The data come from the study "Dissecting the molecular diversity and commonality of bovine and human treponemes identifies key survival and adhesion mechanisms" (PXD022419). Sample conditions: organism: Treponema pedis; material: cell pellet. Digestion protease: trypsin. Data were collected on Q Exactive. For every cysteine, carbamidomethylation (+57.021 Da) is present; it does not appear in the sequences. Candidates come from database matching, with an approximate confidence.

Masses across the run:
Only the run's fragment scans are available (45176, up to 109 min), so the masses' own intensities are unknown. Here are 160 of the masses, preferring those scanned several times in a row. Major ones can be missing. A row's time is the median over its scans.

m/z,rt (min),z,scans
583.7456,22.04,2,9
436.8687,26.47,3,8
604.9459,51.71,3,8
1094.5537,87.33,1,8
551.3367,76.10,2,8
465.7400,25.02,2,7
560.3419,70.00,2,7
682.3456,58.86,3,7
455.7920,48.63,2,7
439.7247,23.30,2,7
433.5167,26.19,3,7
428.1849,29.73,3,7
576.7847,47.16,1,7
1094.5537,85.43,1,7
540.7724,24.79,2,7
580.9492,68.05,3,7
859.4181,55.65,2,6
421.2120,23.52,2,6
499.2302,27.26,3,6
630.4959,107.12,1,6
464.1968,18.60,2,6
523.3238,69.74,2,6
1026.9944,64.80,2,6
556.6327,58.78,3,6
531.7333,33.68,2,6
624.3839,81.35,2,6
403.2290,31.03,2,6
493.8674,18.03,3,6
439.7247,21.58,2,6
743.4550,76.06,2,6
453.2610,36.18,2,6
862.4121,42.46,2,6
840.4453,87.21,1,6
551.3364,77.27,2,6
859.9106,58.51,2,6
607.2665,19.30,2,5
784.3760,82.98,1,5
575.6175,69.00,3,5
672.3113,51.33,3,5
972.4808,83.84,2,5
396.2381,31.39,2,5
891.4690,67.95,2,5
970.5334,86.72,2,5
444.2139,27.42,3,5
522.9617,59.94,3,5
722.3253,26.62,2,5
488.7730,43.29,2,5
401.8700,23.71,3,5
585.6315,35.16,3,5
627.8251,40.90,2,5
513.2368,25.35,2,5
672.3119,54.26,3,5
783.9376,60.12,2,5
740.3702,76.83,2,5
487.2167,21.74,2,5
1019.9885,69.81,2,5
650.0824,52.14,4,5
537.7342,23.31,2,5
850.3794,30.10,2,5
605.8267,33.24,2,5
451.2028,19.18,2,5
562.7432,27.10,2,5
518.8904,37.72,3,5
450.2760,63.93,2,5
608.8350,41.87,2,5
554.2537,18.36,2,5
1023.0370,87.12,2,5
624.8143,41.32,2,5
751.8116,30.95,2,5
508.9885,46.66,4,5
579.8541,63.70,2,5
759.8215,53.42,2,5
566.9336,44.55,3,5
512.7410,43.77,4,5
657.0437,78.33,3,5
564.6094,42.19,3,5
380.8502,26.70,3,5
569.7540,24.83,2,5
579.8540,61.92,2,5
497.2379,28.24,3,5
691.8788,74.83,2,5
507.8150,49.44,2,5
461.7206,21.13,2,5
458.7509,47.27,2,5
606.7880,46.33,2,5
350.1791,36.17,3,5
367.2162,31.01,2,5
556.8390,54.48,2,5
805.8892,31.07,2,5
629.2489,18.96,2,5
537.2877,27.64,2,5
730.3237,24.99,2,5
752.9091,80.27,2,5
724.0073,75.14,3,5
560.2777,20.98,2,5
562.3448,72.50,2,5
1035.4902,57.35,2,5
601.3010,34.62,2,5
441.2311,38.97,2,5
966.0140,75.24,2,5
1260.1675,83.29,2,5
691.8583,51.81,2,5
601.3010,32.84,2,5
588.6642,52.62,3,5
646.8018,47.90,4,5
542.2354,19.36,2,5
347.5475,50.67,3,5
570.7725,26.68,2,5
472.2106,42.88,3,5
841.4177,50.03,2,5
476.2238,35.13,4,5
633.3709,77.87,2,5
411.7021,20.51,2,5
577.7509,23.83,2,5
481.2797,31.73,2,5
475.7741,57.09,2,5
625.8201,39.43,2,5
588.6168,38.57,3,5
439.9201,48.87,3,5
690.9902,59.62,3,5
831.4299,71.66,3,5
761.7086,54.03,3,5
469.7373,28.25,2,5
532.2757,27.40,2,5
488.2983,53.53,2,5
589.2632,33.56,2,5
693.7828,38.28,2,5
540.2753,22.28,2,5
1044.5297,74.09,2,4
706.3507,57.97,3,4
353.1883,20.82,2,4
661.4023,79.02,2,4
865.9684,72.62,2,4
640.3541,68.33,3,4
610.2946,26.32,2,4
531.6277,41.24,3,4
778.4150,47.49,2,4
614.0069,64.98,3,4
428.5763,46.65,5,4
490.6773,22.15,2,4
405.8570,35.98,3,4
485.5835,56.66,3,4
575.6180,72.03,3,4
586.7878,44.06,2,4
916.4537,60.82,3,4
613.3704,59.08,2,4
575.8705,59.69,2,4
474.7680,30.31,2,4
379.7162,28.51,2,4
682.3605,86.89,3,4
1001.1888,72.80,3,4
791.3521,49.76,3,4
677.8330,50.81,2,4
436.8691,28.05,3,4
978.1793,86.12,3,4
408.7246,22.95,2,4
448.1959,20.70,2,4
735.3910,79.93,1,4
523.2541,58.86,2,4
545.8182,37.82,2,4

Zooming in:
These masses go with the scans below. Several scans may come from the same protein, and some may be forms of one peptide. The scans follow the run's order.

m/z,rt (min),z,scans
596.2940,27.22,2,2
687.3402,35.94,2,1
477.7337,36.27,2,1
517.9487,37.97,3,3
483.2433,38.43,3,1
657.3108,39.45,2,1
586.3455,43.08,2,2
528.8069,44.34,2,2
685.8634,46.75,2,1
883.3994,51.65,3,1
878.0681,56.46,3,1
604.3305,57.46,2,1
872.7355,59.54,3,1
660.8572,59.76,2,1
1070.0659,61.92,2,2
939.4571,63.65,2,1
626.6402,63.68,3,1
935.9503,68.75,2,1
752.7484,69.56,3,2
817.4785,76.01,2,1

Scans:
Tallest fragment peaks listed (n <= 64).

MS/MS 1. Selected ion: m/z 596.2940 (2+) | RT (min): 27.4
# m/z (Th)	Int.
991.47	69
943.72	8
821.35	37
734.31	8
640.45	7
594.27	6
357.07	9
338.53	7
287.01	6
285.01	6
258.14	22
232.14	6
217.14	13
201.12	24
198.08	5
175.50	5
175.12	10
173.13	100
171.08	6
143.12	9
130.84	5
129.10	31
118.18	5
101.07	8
Matched peaks: 175.12: y1 +R, 232.14: y2 +G, 821.35: y7, 991.47: y9 +GI, 201.12: b2 +TV, 258.14: b3 +G, 173.13: a2
Rank 1: TVGISNECVGR
Reliability: very high, 99%
Source protein: Glycine reductase complex proprotein (TPE_0063, S6A2E9, Treponema pedis)

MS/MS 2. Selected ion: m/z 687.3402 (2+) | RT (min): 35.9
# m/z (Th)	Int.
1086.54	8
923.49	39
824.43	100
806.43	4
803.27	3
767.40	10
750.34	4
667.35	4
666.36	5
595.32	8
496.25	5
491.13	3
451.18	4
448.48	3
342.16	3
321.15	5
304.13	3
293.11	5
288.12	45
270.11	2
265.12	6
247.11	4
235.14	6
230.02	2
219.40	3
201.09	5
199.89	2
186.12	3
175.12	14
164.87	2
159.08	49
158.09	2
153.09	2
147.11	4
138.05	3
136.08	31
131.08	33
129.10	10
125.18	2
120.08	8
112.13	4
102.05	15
Matched peaks: 175.12: y1 +R, 496.25: y4 +SAY, 595.32: y5 +V, 666.36: y6 +A, 767.40: y7 +T, 824.43: y8 +G, 923.49: y9 +V, 1086.54: y10 +Y, 159.08: b2 +SA, 288.12: b3 +E, 451.18: b4 +Y, 158.09: y1-NH3, 321.15: y2-NH3, 806.43: y8-H2O, 270.11: b3-H2O, 131.08: a2, 201.09: int. AE, 265.12: int. EY-CO, 293.11: int. EY, 102.05: imm E, 136.08: imm Y
Rank 1: SAEYVGTAVSAYR
Reliability: very high, 99%
Source protein: U32 family peptidase (TPE_1022, S5ZZ67, Treponema pedis)

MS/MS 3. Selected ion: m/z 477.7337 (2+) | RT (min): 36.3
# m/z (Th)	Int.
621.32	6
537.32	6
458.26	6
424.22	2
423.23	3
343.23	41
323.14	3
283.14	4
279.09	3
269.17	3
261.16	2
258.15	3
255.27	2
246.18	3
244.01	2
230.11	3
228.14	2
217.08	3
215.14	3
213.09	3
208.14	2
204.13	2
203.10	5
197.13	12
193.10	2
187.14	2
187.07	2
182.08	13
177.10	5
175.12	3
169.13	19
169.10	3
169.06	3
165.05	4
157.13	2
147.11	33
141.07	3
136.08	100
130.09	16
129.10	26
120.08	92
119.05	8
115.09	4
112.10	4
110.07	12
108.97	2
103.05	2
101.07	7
Matched peaks: 147.11: y1 +K, 246.18: y2 +V, 343.23: y3 +P, 458.26: y4 +D, 621.32: y5 +Y, 187.07: b2 +EG, 129.10: y1-H2O, 130.09: y1-NH3, 169.06: b2-H2O, 169.13: int. PV-CO, 197.13: int. PV, 213.09: int. DP, 120.08: imm F, 136.08: imm Y
Rank 1: EGFYDPVK
Reliability: high, 95%
Source protein: U32 family peptidase (TPE_1022, S5ZZ67, Treponema pedis)

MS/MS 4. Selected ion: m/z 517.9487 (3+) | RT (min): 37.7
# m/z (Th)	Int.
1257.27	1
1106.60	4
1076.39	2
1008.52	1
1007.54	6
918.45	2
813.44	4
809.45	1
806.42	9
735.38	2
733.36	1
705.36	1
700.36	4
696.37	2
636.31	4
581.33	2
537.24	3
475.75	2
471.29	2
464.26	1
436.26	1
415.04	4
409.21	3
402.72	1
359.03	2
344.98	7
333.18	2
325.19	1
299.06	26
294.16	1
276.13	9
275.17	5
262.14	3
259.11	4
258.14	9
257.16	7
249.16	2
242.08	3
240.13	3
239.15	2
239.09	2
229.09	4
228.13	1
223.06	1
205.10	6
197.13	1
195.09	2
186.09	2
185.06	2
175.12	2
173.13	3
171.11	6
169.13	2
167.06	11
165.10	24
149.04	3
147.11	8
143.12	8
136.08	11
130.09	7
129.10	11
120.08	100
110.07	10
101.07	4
Matched peaks: 147.11: y1 +K, 275.17: y2 +Q, 471.29: y4 +PV, 700.36: y6 +DN, 813.44: y7 +L, 475.75: y8++ +H, 1007.54: y9 +G, 1106.60: y10 +V, 276.13: b2 +FQ, 129.10: y1-H2O, 130.09: y1-NH3, 257.16: y2-H2O, 258.14: y2-NH3, 259.11: b2-NH3, 143.12: int. AV-CO, 169.13: int. PV-CO, 171.11: int. AV, 195.09: int. GH, 197.13: int. PV, 228.13: int. VQ, 294.16: int. VGH, 325.19: int. PVQ, 101.07: imm Q, 110.07: imm H, 120.08: imm F
Rank 1: FQAVVGHLDNPVQK
Reliability: very high, 99%
Source protein: Large ribosomal subunit protein uL29 (rpmC, S6A262, Treponema pedis)

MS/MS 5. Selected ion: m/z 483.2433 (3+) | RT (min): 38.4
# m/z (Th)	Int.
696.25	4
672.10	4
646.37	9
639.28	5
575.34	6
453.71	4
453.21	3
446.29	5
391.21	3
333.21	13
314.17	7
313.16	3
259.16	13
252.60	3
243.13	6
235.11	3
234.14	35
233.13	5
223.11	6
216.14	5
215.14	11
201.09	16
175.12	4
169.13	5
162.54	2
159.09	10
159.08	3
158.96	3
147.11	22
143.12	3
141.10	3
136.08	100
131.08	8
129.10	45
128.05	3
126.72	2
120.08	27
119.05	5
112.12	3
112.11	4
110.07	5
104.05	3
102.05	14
Matched peaks: 147.11: y1 +K, 234.14: y2 +S, 333.21: y3 +V, 446.29: y4 +L, 575.34: y5 +E, 646.37: y6 +A, 639.28: b5, 129.10: y1-H2O, 216.14: y2-H2O, 215.14: y4-NH3++, 201.09: int. AE, 235.11: int. YA, 243.13: int. EL, 314.17: int. AEL, 102.05: imm E, 104.05: imm M, 136.08: imm Y
Rank 1: YKEMSYAELVSK
Reliability: very high, 99%
Source protein: Large ribosomal subunit protein uL29 (rpmC, S6A262, Treponema pedis)

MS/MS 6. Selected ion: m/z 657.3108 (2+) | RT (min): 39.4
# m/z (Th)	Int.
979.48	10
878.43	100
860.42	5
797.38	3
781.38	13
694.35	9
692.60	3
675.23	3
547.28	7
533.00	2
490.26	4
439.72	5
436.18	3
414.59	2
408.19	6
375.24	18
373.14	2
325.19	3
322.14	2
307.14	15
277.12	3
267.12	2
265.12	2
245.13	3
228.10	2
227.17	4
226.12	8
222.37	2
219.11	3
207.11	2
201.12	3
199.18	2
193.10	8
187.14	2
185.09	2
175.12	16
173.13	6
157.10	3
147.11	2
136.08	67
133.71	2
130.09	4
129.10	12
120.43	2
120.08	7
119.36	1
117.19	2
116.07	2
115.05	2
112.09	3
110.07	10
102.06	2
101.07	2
Matched peaks: 175.12: y1 +R, 375.24: y3 +SI, 490.26: y4 +D, 547.28: y5 +G, 694.35: y6 +F, 781.38: y7 +S, 878.43: y8 +P, 439.72: y8++, 979.48: y9 +T, 115.05: b2 +GG, 436.18: b5 +GYT, 860.42: y8-H2O, 408.19: a5, 157.10: int. PS-CO, 173.13: int. SI-CO, 185.09: int. PS, 201.12: int. SI, 265.12: int. YT, 322.14: int. GYT, 120.08: imm F, 136.08: imm Y
Rank 1: GGGYTPSFGDSIR
Reliability: very high, 99%
Source protein: U32 family peptidase (TPE_1022, S5ZZ67, Treponema pedis)

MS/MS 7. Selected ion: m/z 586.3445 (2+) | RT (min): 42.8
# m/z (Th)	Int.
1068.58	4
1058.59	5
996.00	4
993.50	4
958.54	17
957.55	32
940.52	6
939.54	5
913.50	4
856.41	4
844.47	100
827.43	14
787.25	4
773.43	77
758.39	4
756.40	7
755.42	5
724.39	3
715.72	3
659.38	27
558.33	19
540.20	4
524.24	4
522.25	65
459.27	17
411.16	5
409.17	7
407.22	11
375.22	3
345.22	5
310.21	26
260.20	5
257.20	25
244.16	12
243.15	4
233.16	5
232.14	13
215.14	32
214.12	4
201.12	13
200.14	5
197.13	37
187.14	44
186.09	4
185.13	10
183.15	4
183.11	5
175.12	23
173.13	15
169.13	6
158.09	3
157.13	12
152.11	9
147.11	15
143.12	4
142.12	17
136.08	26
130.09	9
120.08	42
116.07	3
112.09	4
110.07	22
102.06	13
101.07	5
Matched peaks: 175.12: y1 +R, 232.14: y2 +G, 345.22: y3 +I, 459.27: y4 +N, 558.33: y5 +V, 659.38: y6 +T, 773.43: y7 +N, 844.47: y8 +A, 957.55: y9 +L, 1058.59: y10 +T, 215.14: b2 +LT, 158.09: y1-NH3, 755.42: y7-H2O, 756.40: y7-NH3, 827.43: y8-NH3, 939.54: y9-H2O, 940.52: y9-NH3, 197.13: b2-H2O, 310.21: b3-H2O, 187.14: a2, 157.13: int. LA-CO, 173.13: int. TV-CO, 183.11: int. TV-H2O, 185.13: int. LA, 186.09: int. AN, 201.12: int. TV, 214.12: int. VN, 112.09: imm R-NH3
Rank 1: LTLANTVNIGR
Reliability: very high, 99%
Source protein: Threonine synthase (HMPREF9195_00823, A0AA87TGW9, Treponema medium)

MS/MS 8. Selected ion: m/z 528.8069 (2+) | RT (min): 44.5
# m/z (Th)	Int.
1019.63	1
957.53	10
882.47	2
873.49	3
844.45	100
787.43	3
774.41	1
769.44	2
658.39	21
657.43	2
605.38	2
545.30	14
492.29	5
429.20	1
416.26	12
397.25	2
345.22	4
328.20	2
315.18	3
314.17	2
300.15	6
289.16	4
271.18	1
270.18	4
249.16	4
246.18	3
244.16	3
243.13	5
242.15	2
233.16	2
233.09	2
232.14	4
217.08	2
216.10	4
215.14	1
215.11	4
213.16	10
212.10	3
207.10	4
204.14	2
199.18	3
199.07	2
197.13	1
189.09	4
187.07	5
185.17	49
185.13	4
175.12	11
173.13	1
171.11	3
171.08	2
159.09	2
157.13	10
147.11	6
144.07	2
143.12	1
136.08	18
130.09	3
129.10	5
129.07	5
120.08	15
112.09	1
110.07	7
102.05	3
Matched peaks: 175.12: y1 +R, 232.14: y2 +G, 345.22: y3 +L, 416.26: y4 +A, 545.30: y5 +E, 658.39: y6 +L, 787.43: y7 +E, 844.45: y8 +G, 957.53: y9 +I, 213.16: b2 +VI, 270.18: b3 +G, 215.11: y2-NH3, 328.20: y3-NH3, 185.17: a2, 143.12: int. IG-CO, 157.13: int. AL-CO, 171.11: int. IG, 185.13: int. AL, 187.07: int. GE, 215.14: int. EL-CO, 242.15: int. ALG, 243.13: int. EL, 300.15: int. IGE, 314.17: int. LEA, 429.20: int. GELE, 102.05: imm E, 112.09: imm R-NH3
Rank 1: VIGELEALGR
Reliability: very high, 99%
Source protein: Glycine reductase complex proprotein (TPE_0063, S6A2E9, Treponema pedis)

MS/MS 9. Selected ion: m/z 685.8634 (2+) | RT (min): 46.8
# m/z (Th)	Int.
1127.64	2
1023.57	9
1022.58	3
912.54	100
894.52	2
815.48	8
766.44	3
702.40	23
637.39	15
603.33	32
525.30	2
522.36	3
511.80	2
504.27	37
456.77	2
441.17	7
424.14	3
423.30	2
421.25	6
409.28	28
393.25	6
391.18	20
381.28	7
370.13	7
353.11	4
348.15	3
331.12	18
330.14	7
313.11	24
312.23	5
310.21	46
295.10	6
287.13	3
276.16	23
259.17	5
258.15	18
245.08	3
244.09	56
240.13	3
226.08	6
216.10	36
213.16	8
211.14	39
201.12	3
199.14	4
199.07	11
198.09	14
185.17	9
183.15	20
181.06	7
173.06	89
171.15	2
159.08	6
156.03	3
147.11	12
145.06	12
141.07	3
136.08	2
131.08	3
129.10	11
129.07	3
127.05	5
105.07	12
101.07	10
Matched peaks: 147.11: y1 +K, 276.16: y2 +E, 391.18: y3 +D, 504.27: y4 +L, 603.33: y5 +V, 702.40: y6 +V, 815.48: y7 +L, 912.54: y8 +P, 456.77: y8++, 1127.64: y10 +SQ, 173.06: b2 +DG, 244.09: b3 +A, 331.12: b4 +S, 129.10: y1-H2O, 258.15: y2-H2O, 894.52: y8-H2O, 1022.58: y9-H2O, 1023.57: y9-NH3, 511.80: y9-H2O++, 226.08: b3-H2O, 313.11: b4-H2O, 441.17: b5-H2O, 145.06: a2, 216.10: a3, 129.07: int. GA, 131.08: int. AS-CO, 141.07: int. AS-H2O, 159.08: int. AS, 171.15: int. VV-CO, 183.15: int. PL-CO, 185.17: int. LV-CO, 199.14: int. VV, 211.14: int. PL, 213.16: int. LV, 245.08: int. DE, 287.13: int. ASQ, 310.21: int. PLV, 312.23: int. LVV, 409.28: int. PLVV, 522.36: int. PLVVL, 637.39: int. PLVVLD, 101.07: imm Q
Rank 1: DGASQPLVVLDEK
Reliability: very high, 99%
Source protein: Glycine reductase complex proprotein (TPE_0063, S6A2E9, Treponema pedis)

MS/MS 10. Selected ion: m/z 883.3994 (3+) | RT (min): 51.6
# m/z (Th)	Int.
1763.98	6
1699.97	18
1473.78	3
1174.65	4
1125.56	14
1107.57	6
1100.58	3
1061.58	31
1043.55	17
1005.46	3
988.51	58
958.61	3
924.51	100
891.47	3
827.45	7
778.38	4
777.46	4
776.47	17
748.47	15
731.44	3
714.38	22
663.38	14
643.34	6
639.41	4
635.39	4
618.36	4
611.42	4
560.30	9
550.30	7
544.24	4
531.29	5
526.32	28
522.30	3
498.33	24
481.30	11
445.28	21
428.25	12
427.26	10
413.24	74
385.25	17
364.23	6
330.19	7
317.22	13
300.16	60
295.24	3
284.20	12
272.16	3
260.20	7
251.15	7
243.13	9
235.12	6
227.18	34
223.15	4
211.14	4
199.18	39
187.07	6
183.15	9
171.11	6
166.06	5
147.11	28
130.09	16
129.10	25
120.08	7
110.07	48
Matched peaks: 147.11: y1 +K, 129.10: y1-H2O, 130.09: y1-NH3, 120.08: imm F
Rank 1: KDGSILM[Oxidation]ENNAM[Oxidation]FCGDGISGWSVK
Reliability: low, 45%
Competing matches: none of these, low, 55%
Source protein: Glycine reductase complex proprotein (TPE_0063, S6A2E9, Treponema pedis), if the peptide is right
Probable second peptide in the scan: ILGELIHPIAM[Oxidation]DQGLK [z=2] - 227.18: b2, 260.20: y2, 284.20: b3, 317.22: y3, 413.24: b4, 445.28: y4, 526.32: b5, 639.41: b6, 776.47: b7, 778.38: y7, 988.51: y9

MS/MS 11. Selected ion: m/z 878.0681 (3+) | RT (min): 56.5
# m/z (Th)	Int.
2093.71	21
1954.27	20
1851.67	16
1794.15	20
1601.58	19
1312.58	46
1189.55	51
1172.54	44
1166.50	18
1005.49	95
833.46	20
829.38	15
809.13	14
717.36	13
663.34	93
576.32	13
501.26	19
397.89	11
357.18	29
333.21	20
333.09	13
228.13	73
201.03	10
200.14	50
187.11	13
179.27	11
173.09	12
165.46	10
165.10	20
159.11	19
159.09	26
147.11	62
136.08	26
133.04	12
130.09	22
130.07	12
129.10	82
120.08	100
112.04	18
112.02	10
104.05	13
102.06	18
Matched peaks: 147.11: y1 +K, 333.21: y3 +SV, 576.32: y5 +GW, 663.34: y6 +S, 833.46: y8 +GI, 1005.49: y10 +GD, 1312.58: y12 +FC, 501.26: b5, 1189.55: b11, 129.10: y1-H2O, 130.09: y1-NH3, 1172.54: b11-NH3, 159.11: int. SV-CO, 187.11: int. SV, 333.09: int. CGD, 102.06: imm E, 104.05: imm M, 120.08: imm F, 133.04: imm C(cam), 159.09: imm W
Rank 1: KDGSILM[Oxidation]ENNAMFCGDGISGWSVK
Reliability: high, 90%
Source protein: Glycine reductase complex proprotein (TPE_0063, S6A2E9, Treponema pedis)

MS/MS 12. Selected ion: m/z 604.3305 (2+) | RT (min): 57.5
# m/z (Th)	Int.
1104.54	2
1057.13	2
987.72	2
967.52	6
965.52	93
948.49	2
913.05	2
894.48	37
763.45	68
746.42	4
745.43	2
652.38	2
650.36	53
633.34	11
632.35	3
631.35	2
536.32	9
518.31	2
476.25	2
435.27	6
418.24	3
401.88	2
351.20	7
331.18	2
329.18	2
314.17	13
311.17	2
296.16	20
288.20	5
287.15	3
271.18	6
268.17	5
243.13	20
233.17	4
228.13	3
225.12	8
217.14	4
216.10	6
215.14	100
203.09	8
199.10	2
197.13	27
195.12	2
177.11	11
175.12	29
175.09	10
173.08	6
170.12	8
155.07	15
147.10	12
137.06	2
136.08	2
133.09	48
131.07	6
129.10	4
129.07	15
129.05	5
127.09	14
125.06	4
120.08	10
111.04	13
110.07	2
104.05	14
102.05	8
Matched peaks: 175.12: y1 +R, 288.20: y2 +I, 435.27: y3 +F, 536.32: y4 +T, 650.36: y5 +N, 763.45: y6 +L, 894.48: y7 +M, 965.52: y8 +A, 243.13: b2 +EI, 314.17: b3 +A, 271.18: y2-NH3, 418.24: y3-NH3, 518.31: y4-H2O, 632.35: y5-H2O, 633.34: y5-NH3, 745.43: y6-H2O, 746.42: y6-NH3, 948.49: y8-NH3, 225.12: b2-H2O, 296.16: b3-H2O, 102.05: a1, 215.14: a2, 175.09: int. AM-CO, 203.09: int. AM, 216.10: int. NT, 228.13: int. LN, 476.25: int. LNTF, 104.05: imm M, 120.08: imm F
Rank 1: EIAMLNTFIR
Reliability: very high, 99%
Source protein: Large ribosomal subunit protein uL29 (rpmC, S6A262, Treponema pedis)

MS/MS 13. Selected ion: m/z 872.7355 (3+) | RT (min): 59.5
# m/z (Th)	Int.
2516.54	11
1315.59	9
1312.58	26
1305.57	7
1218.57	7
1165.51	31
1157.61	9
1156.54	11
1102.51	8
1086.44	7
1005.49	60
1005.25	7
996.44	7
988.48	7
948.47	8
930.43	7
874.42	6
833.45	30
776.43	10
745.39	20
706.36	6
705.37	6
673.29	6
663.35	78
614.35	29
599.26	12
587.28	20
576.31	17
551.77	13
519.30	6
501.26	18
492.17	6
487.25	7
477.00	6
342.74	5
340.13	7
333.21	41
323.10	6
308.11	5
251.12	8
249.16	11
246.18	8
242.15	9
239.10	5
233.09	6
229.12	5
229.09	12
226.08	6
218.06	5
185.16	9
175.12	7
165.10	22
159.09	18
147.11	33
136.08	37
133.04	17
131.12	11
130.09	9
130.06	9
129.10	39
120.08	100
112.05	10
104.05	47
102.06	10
Compared with scan 11, the neutral mass is about 16.00 Da lighter. Shared peaks include that scan's b5, y1, y3, y5, y6, y8, y10 and y12.
Matched peaks: 147.11: y1 +K, 246.18: y2 +V, 333.21: y3 +S, 519.30: y4 +W, 576.31: y5 +G, 663.35: y6 +S, 776.43: y7 +I, 833.45: y8 +G, 948.47: y9 +D, 1005.49: y10 +G, 1165.51: y11 +C, 1312.58: y12 +F, 501.26: b5, 614.35: b6 +L, 745.39: b7 +M, 874.42: b8 +E, 988.48: b9 +N, 1102.51: b10 +N, 551.77: b10++, 587.28: b11++ +A, 129.10: y1-H2O, 130.09: y1-NH3, 1156.54: b11-NH3, 218.06: int. CG, 229.09: int. NN, 308.11: int. FC, 102.06: imm E, 104.05: imm M, 120.08: imm F, 133.04: imm C(cam), 159.09: imm W
Rank 1: KDGSILMENNAMFCGDGISGWSVK
Reliability: very high, 99%
Source protein: Glycine reductase complex proprotein (TPE_0063, S6A2E9, Treponema pedis)

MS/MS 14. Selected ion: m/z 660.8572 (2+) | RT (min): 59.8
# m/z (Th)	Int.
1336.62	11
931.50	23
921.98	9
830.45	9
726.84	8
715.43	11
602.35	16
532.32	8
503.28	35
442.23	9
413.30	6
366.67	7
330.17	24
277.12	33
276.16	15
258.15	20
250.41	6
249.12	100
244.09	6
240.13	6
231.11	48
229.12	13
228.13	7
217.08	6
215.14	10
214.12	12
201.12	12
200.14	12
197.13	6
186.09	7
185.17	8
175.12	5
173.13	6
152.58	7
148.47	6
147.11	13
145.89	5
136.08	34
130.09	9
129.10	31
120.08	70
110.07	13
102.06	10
Matched peaks: 147.11: y1 +K, 276.16: y2 +E, 503.28: y4 +NI, 602.35: y5 +V, 715.43: y6 +I, 830.45: y7 +D, 931.50: y8 +T, 277.12: b2 +EF, 129.10: y1-H2O, 130.09: y1-NH3, 258.15: y2-H2O, 102.06: a1, 249.12: a2, 197.13: int. LT-H2O, 200.14: int. NI-CO, 201.12: int. DI-CO, 214.12: int. VN, 215.14: int. LT, 217.08: int. TD, 228.13: int. NI, 229.12: int. DI, 330.17: int. LTD, 120.08: imm F
Rank 1: EFLTDIVNIEK
Reliability: very high, 99%
Source protein: diguanylate cyclase (TPE_2786, S6A2C8, Treponema pedis)

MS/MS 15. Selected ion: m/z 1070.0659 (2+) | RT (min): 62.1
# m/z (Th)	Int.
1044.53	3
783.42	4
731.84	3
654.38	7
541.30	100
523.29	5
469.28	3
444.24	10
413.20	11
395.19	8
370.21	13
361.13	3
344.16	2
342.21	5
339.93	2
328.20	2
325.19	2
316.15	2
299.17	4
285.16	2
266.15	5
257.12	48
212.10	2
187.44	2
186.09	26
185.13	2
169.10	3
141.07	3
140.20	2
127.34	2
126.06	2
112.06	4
Matched peaks: 444.24: y4, 541.30: y5 +P, 654.38: y6 +L, 783.42: y7 +E, 186.09: b2 +AN, 257.12: b3 +A, 370.21: b4 +L, 469.28: b5 +V, 523.29: y5-H2O, 342.21: a4, 169.10: int. PA, 185.13: int. AL, 266.15: int. PPA, 299.17: int. NAL, 316.15: int. SDL, 361.13: int. STGD, 395.19: int. PPAE
Rank 1: ANALVSTGDVSDLIELPPAEK
Reliability: high, 90%
Source protein: Glycine reductase complex proprotein (TPE_0063, S6A2E9, Treponema pedis)

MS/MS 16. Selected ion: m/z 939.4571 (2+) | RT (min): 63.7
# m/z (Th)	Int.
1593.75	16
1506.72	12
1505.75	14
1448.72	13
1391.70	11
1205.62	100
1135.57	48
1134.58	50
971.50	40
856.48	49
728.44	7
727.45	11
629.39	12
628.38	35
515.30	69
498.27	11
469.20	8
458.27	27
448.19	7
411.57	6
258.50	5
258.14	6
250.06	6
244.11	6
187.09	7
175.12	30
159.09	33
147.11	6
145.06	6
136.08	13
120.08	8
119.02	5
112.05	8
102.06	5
Matched peaks: 175.12: y1 +R, 458.27: y4 +PSV, 515.30: y5 +G, 628.38: y6 +L, 727.45: y7 +V, 856.48: y8 +E, 971.50: y9 +D, 1134.58: y10 +Y, 1205.62: y11 +A, 1391.70: y12 +W, 1448.72: y13 +G, 1505.75: y14 +G, 498.27: y5-NH3, 469.20: b6-H2O, 145.06: a2, 258.14: a3, 244.11: int. GW, 102.06: imm E, 136.08: imm Y, 159.09: imm W
Rank 1: DGLSGGWAYDEVLGPSVR
Reliability: very high, 99%
Source protein: Glycine reductase complex proprotein (TPE_0063, S6A2E9, Treponema pedis)

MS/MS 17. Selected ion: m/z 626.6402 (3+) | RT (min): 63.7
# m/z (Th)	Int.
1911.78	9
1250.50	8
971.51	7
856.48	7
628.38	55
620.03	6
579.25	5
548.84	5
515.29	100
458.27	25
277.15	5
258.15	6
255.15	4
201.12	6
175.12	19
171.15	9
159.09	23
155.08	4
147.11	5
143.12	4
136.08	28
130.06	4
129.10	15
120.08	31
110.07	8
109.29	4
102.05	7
The same neutral mass as scan 16, in a different charge state and at about the same time. Recurring here: scan 16's y1, y4, y5, y6, y8 and y9.
Matched peaks: 175.12: y1 +R, 458.27: y4 +PSV, 515.29: y5 +G, 258.15: y5++, 628.38: y6 +L, 856.48: y8 +EV, 971.51: y9 +D, 155.08: int. GP, 201.12: int. LS, 102.05: imm E, 136.08: imm Y, 159.09: imm W
Rank 1: DGLSGGWAYDEVLGPSVR
Reliability: high, 90%
Source protein: Glycine reductase complex proprotein (TPE_0063, S6A2E9, Treponema pedis)

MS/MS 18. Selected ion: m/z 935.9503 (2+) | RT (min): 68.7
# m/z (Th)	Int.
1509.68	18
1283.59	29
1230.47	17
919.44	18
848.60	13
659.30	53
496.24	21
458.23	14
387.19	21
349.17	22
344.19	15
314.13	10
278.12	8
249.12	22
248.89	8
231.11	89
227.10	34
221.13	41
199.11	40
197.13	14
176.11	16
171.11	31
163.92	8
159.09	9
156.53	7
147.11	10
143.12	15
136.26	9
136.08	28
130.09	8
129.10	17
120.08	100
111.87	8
Matched peaks: 147.11: y1 +K, 349.17: y3 +SD, 496.24: y4 +F, 659.30: y5 +Y, 919.44: y7 +FL, 1283.59: y10 +SYN, 1509.68: y12 +PE, 249.12: b2 +FT, 129.10: y1-H2O, 130.09: y1-NH3, 231.11: b2-H2O, 344.19: b3-H2O, 221.13: a2, 199.11: int. PE-CO, 227.10: int. PE, 278.12: int. YN, 314.13: int. PES, 120.08: imm F, 136.08: imm Y
Rank 1: FTLPESYNFLYFSDK
Reliability: very high, 99%
Source protein: U32 family peptidase (TPE_1022, S5ZZ67, Treponema pedis)

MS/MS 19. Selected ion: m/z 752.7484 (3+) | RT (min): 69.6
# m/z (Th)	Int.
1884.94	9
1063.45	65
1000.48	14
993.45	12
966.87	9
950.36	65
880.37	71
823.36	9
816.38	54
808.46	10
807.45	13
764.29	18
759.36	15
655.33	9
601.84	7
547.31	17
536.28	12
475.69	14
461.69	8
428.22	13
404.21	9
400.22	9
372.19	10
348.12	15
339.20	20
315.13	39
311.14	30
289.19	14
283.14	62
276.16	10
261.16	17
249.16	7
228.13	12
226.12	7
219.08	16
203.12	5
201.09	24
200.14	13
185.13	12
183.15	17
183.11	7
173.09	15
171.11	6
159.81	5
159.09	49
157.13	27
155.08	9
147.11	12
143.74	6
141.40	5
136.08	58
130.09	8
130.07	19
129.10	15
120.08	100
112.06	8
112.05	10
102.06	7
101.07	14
Matched peaks: 147.11: y1 +K, 276.16: y2 +E, 547.31: y5 +GTI, 807.45: y7 +FL, 201.09: b2 +AE, 315.13: b3 +N, 428.22: b4 +I, 655.33: b6 +LN, 129.10: y1-H2O, 130.09: y1-NH3, 173.09: a2, 400.22: a4, 339.20: int. PLQ, 101.07: imm Q, 102.06: imm E, 120.08: imm F
Rank 1: AENILNPLQAGGTGIFLGTIEK
Reliability: high, 90%
Source protein: U32 family peptidase (TPE_1022, S5ZZ67, Treponema pedis)

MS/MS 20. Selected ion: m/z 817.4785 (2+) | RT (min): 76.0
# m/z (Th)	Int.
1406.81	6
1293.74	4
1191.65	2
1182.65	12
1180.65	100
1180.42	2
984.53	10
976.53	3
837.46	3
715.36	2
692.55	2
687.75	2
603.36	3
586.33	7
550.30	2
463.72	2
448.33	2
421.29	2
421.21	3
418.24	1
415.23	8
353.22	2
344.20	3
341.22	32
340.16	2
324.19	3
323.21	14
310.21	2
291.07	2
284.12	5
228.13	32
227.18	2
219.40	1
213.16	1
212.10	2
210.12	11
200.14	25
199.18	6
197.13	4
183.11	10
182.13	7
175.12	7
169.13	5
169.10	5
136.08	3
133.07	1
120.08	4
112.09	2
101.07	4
Matched peaks: 175.12: y1 +R, 603.36: y5, 837.46: y7 +AY, 984.53: y8 +F, 1180.65: y10 +PV, 1293.74: y11 +I, 1406.81: y12 +L, 228.13: b2 +QV, 341.22: b3 +L, 418.24: y3-NH3, 586.33: y5-NH3, 210.12: b2-H2O, 323.21: b3-H2O, 324.19: b3-NH3, 1182.65: b11-NH3, 101.07: a1, 200.14: a2, 169.10: int. PA, 169.13: int. PV-CO, 197.13: int. PV, 199.18: int. LI-CO, 213.16: int. VL, 227.18: int. LI, 310.21: int. IPV, 344.20: int. PVF, 415.23: int. PVFA, 112.09: imm R-NH3, 120.08: imm F, 136.08: imm Y
Rank 1: QVLIPVFAYPALFR
Reliability: very high, 99%
Source protein: U32 family peptidase (TPE_1022, S5ZZ67, Treponema pedis)

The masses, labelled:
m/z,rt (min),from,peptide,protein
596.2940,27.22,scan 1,TVGISNECVGR,Glycine reductase complex proprotein (S6A2E9)
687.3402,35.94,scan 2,SAEYVGTAVSAYR,U32 family peptidase (S5ZZ67)
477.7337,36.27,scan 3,EGFYDPVK,U32 family peptidase (S5ZZ67)
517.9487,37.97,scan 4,FQAVVGHLDNPVQK,rpmC
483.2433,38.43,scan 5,YKEMSYAELVSK,rpmC
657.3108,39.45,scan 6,GGGYTPSFGDSIR,U32 family peptidase (S5ZZ67)
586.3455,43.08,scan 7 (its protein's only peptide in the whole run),LTLANTVNIGR,Threonine synthase (A0AA87TGW9) (rests on one peptide)
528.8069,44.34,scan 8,VIGELEALGR,Glycine reductase complex proprotein (S6A2E9)
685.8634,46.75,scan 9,DGASQPLVVLDEK,Glycine reductase complex proprotein (S6A2E9)
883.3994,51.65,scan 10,KDGSILM[Oxidation]ENNAM[Oxidation]FCGDGISGWSVK (only a guess),"Glycine reductase complex proprotein (S6A2E9), if the peptide is right"
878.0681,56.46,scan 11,KDGSILM[Oxidation]ENNAMFCGDGISGWSVK,Glycine reductase complex proprotein (S6A2E9)
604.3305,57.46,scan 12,EIAMLNTFIR,rpmC
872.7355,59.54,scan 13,KDGSILMENNAMFCGDGISGWSVK,Glycine reductase complex proprotein (S6A2E9)
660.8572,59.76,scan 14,EFLTDIVNIEK,diguanylate cyclase (S6A2C8)
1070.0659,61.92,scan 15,ANALVSTGDVSDLIELPPAEK,Glycine reductase complex proprotein (S6A2E9)
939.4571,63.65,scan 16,DGLSGGWAYDEVLGPSVR,Glycine reductase complex proprotein (S6A2E9)
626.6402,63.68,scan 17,DGLSGGWAYDEVLGPSVR,Glycine reductase complex proprotein (S6A2E9)
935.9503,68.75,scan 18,FTLPESYNFLYFSDK,U32 family peptidase (S5ZZ67)
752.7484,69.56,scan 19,AENILNPLQAGGTGIFLGTIEK,U32 family peptidase (S5ZZ67)
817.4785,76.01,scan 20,QVLIPVFAYPALFR,U32 family peptidase (S5ZZ67)

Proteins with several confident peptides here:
- Scans 1, 8, 9, 11, 13, 15, 16 and 17: 6 peptides of Glycine reductase complex proprotein (TPE_0063, S6A2E9, Treponema pedis). These scans cover residues 340-436 of its 441 residues. Scan 10 may belong here too.
- Scans 2, 3, 6, 18, 19 and 20: 6 peptides of U32 family peptidase (TPE_1022, S5ZZ67, Treponema pedis). These scans cover residues 243-255, 294-315, 343-355, 619-632, 635-649 and 725-732 of its 741 residues.
- Scans 4, 5 and 12: 3 peptides of Large ribosomal subunit protein uL29 (rpmC, S6A262, Treponema pedis). These scans cover residues 7-18, 31-44 and 50-59 of its 69 residues.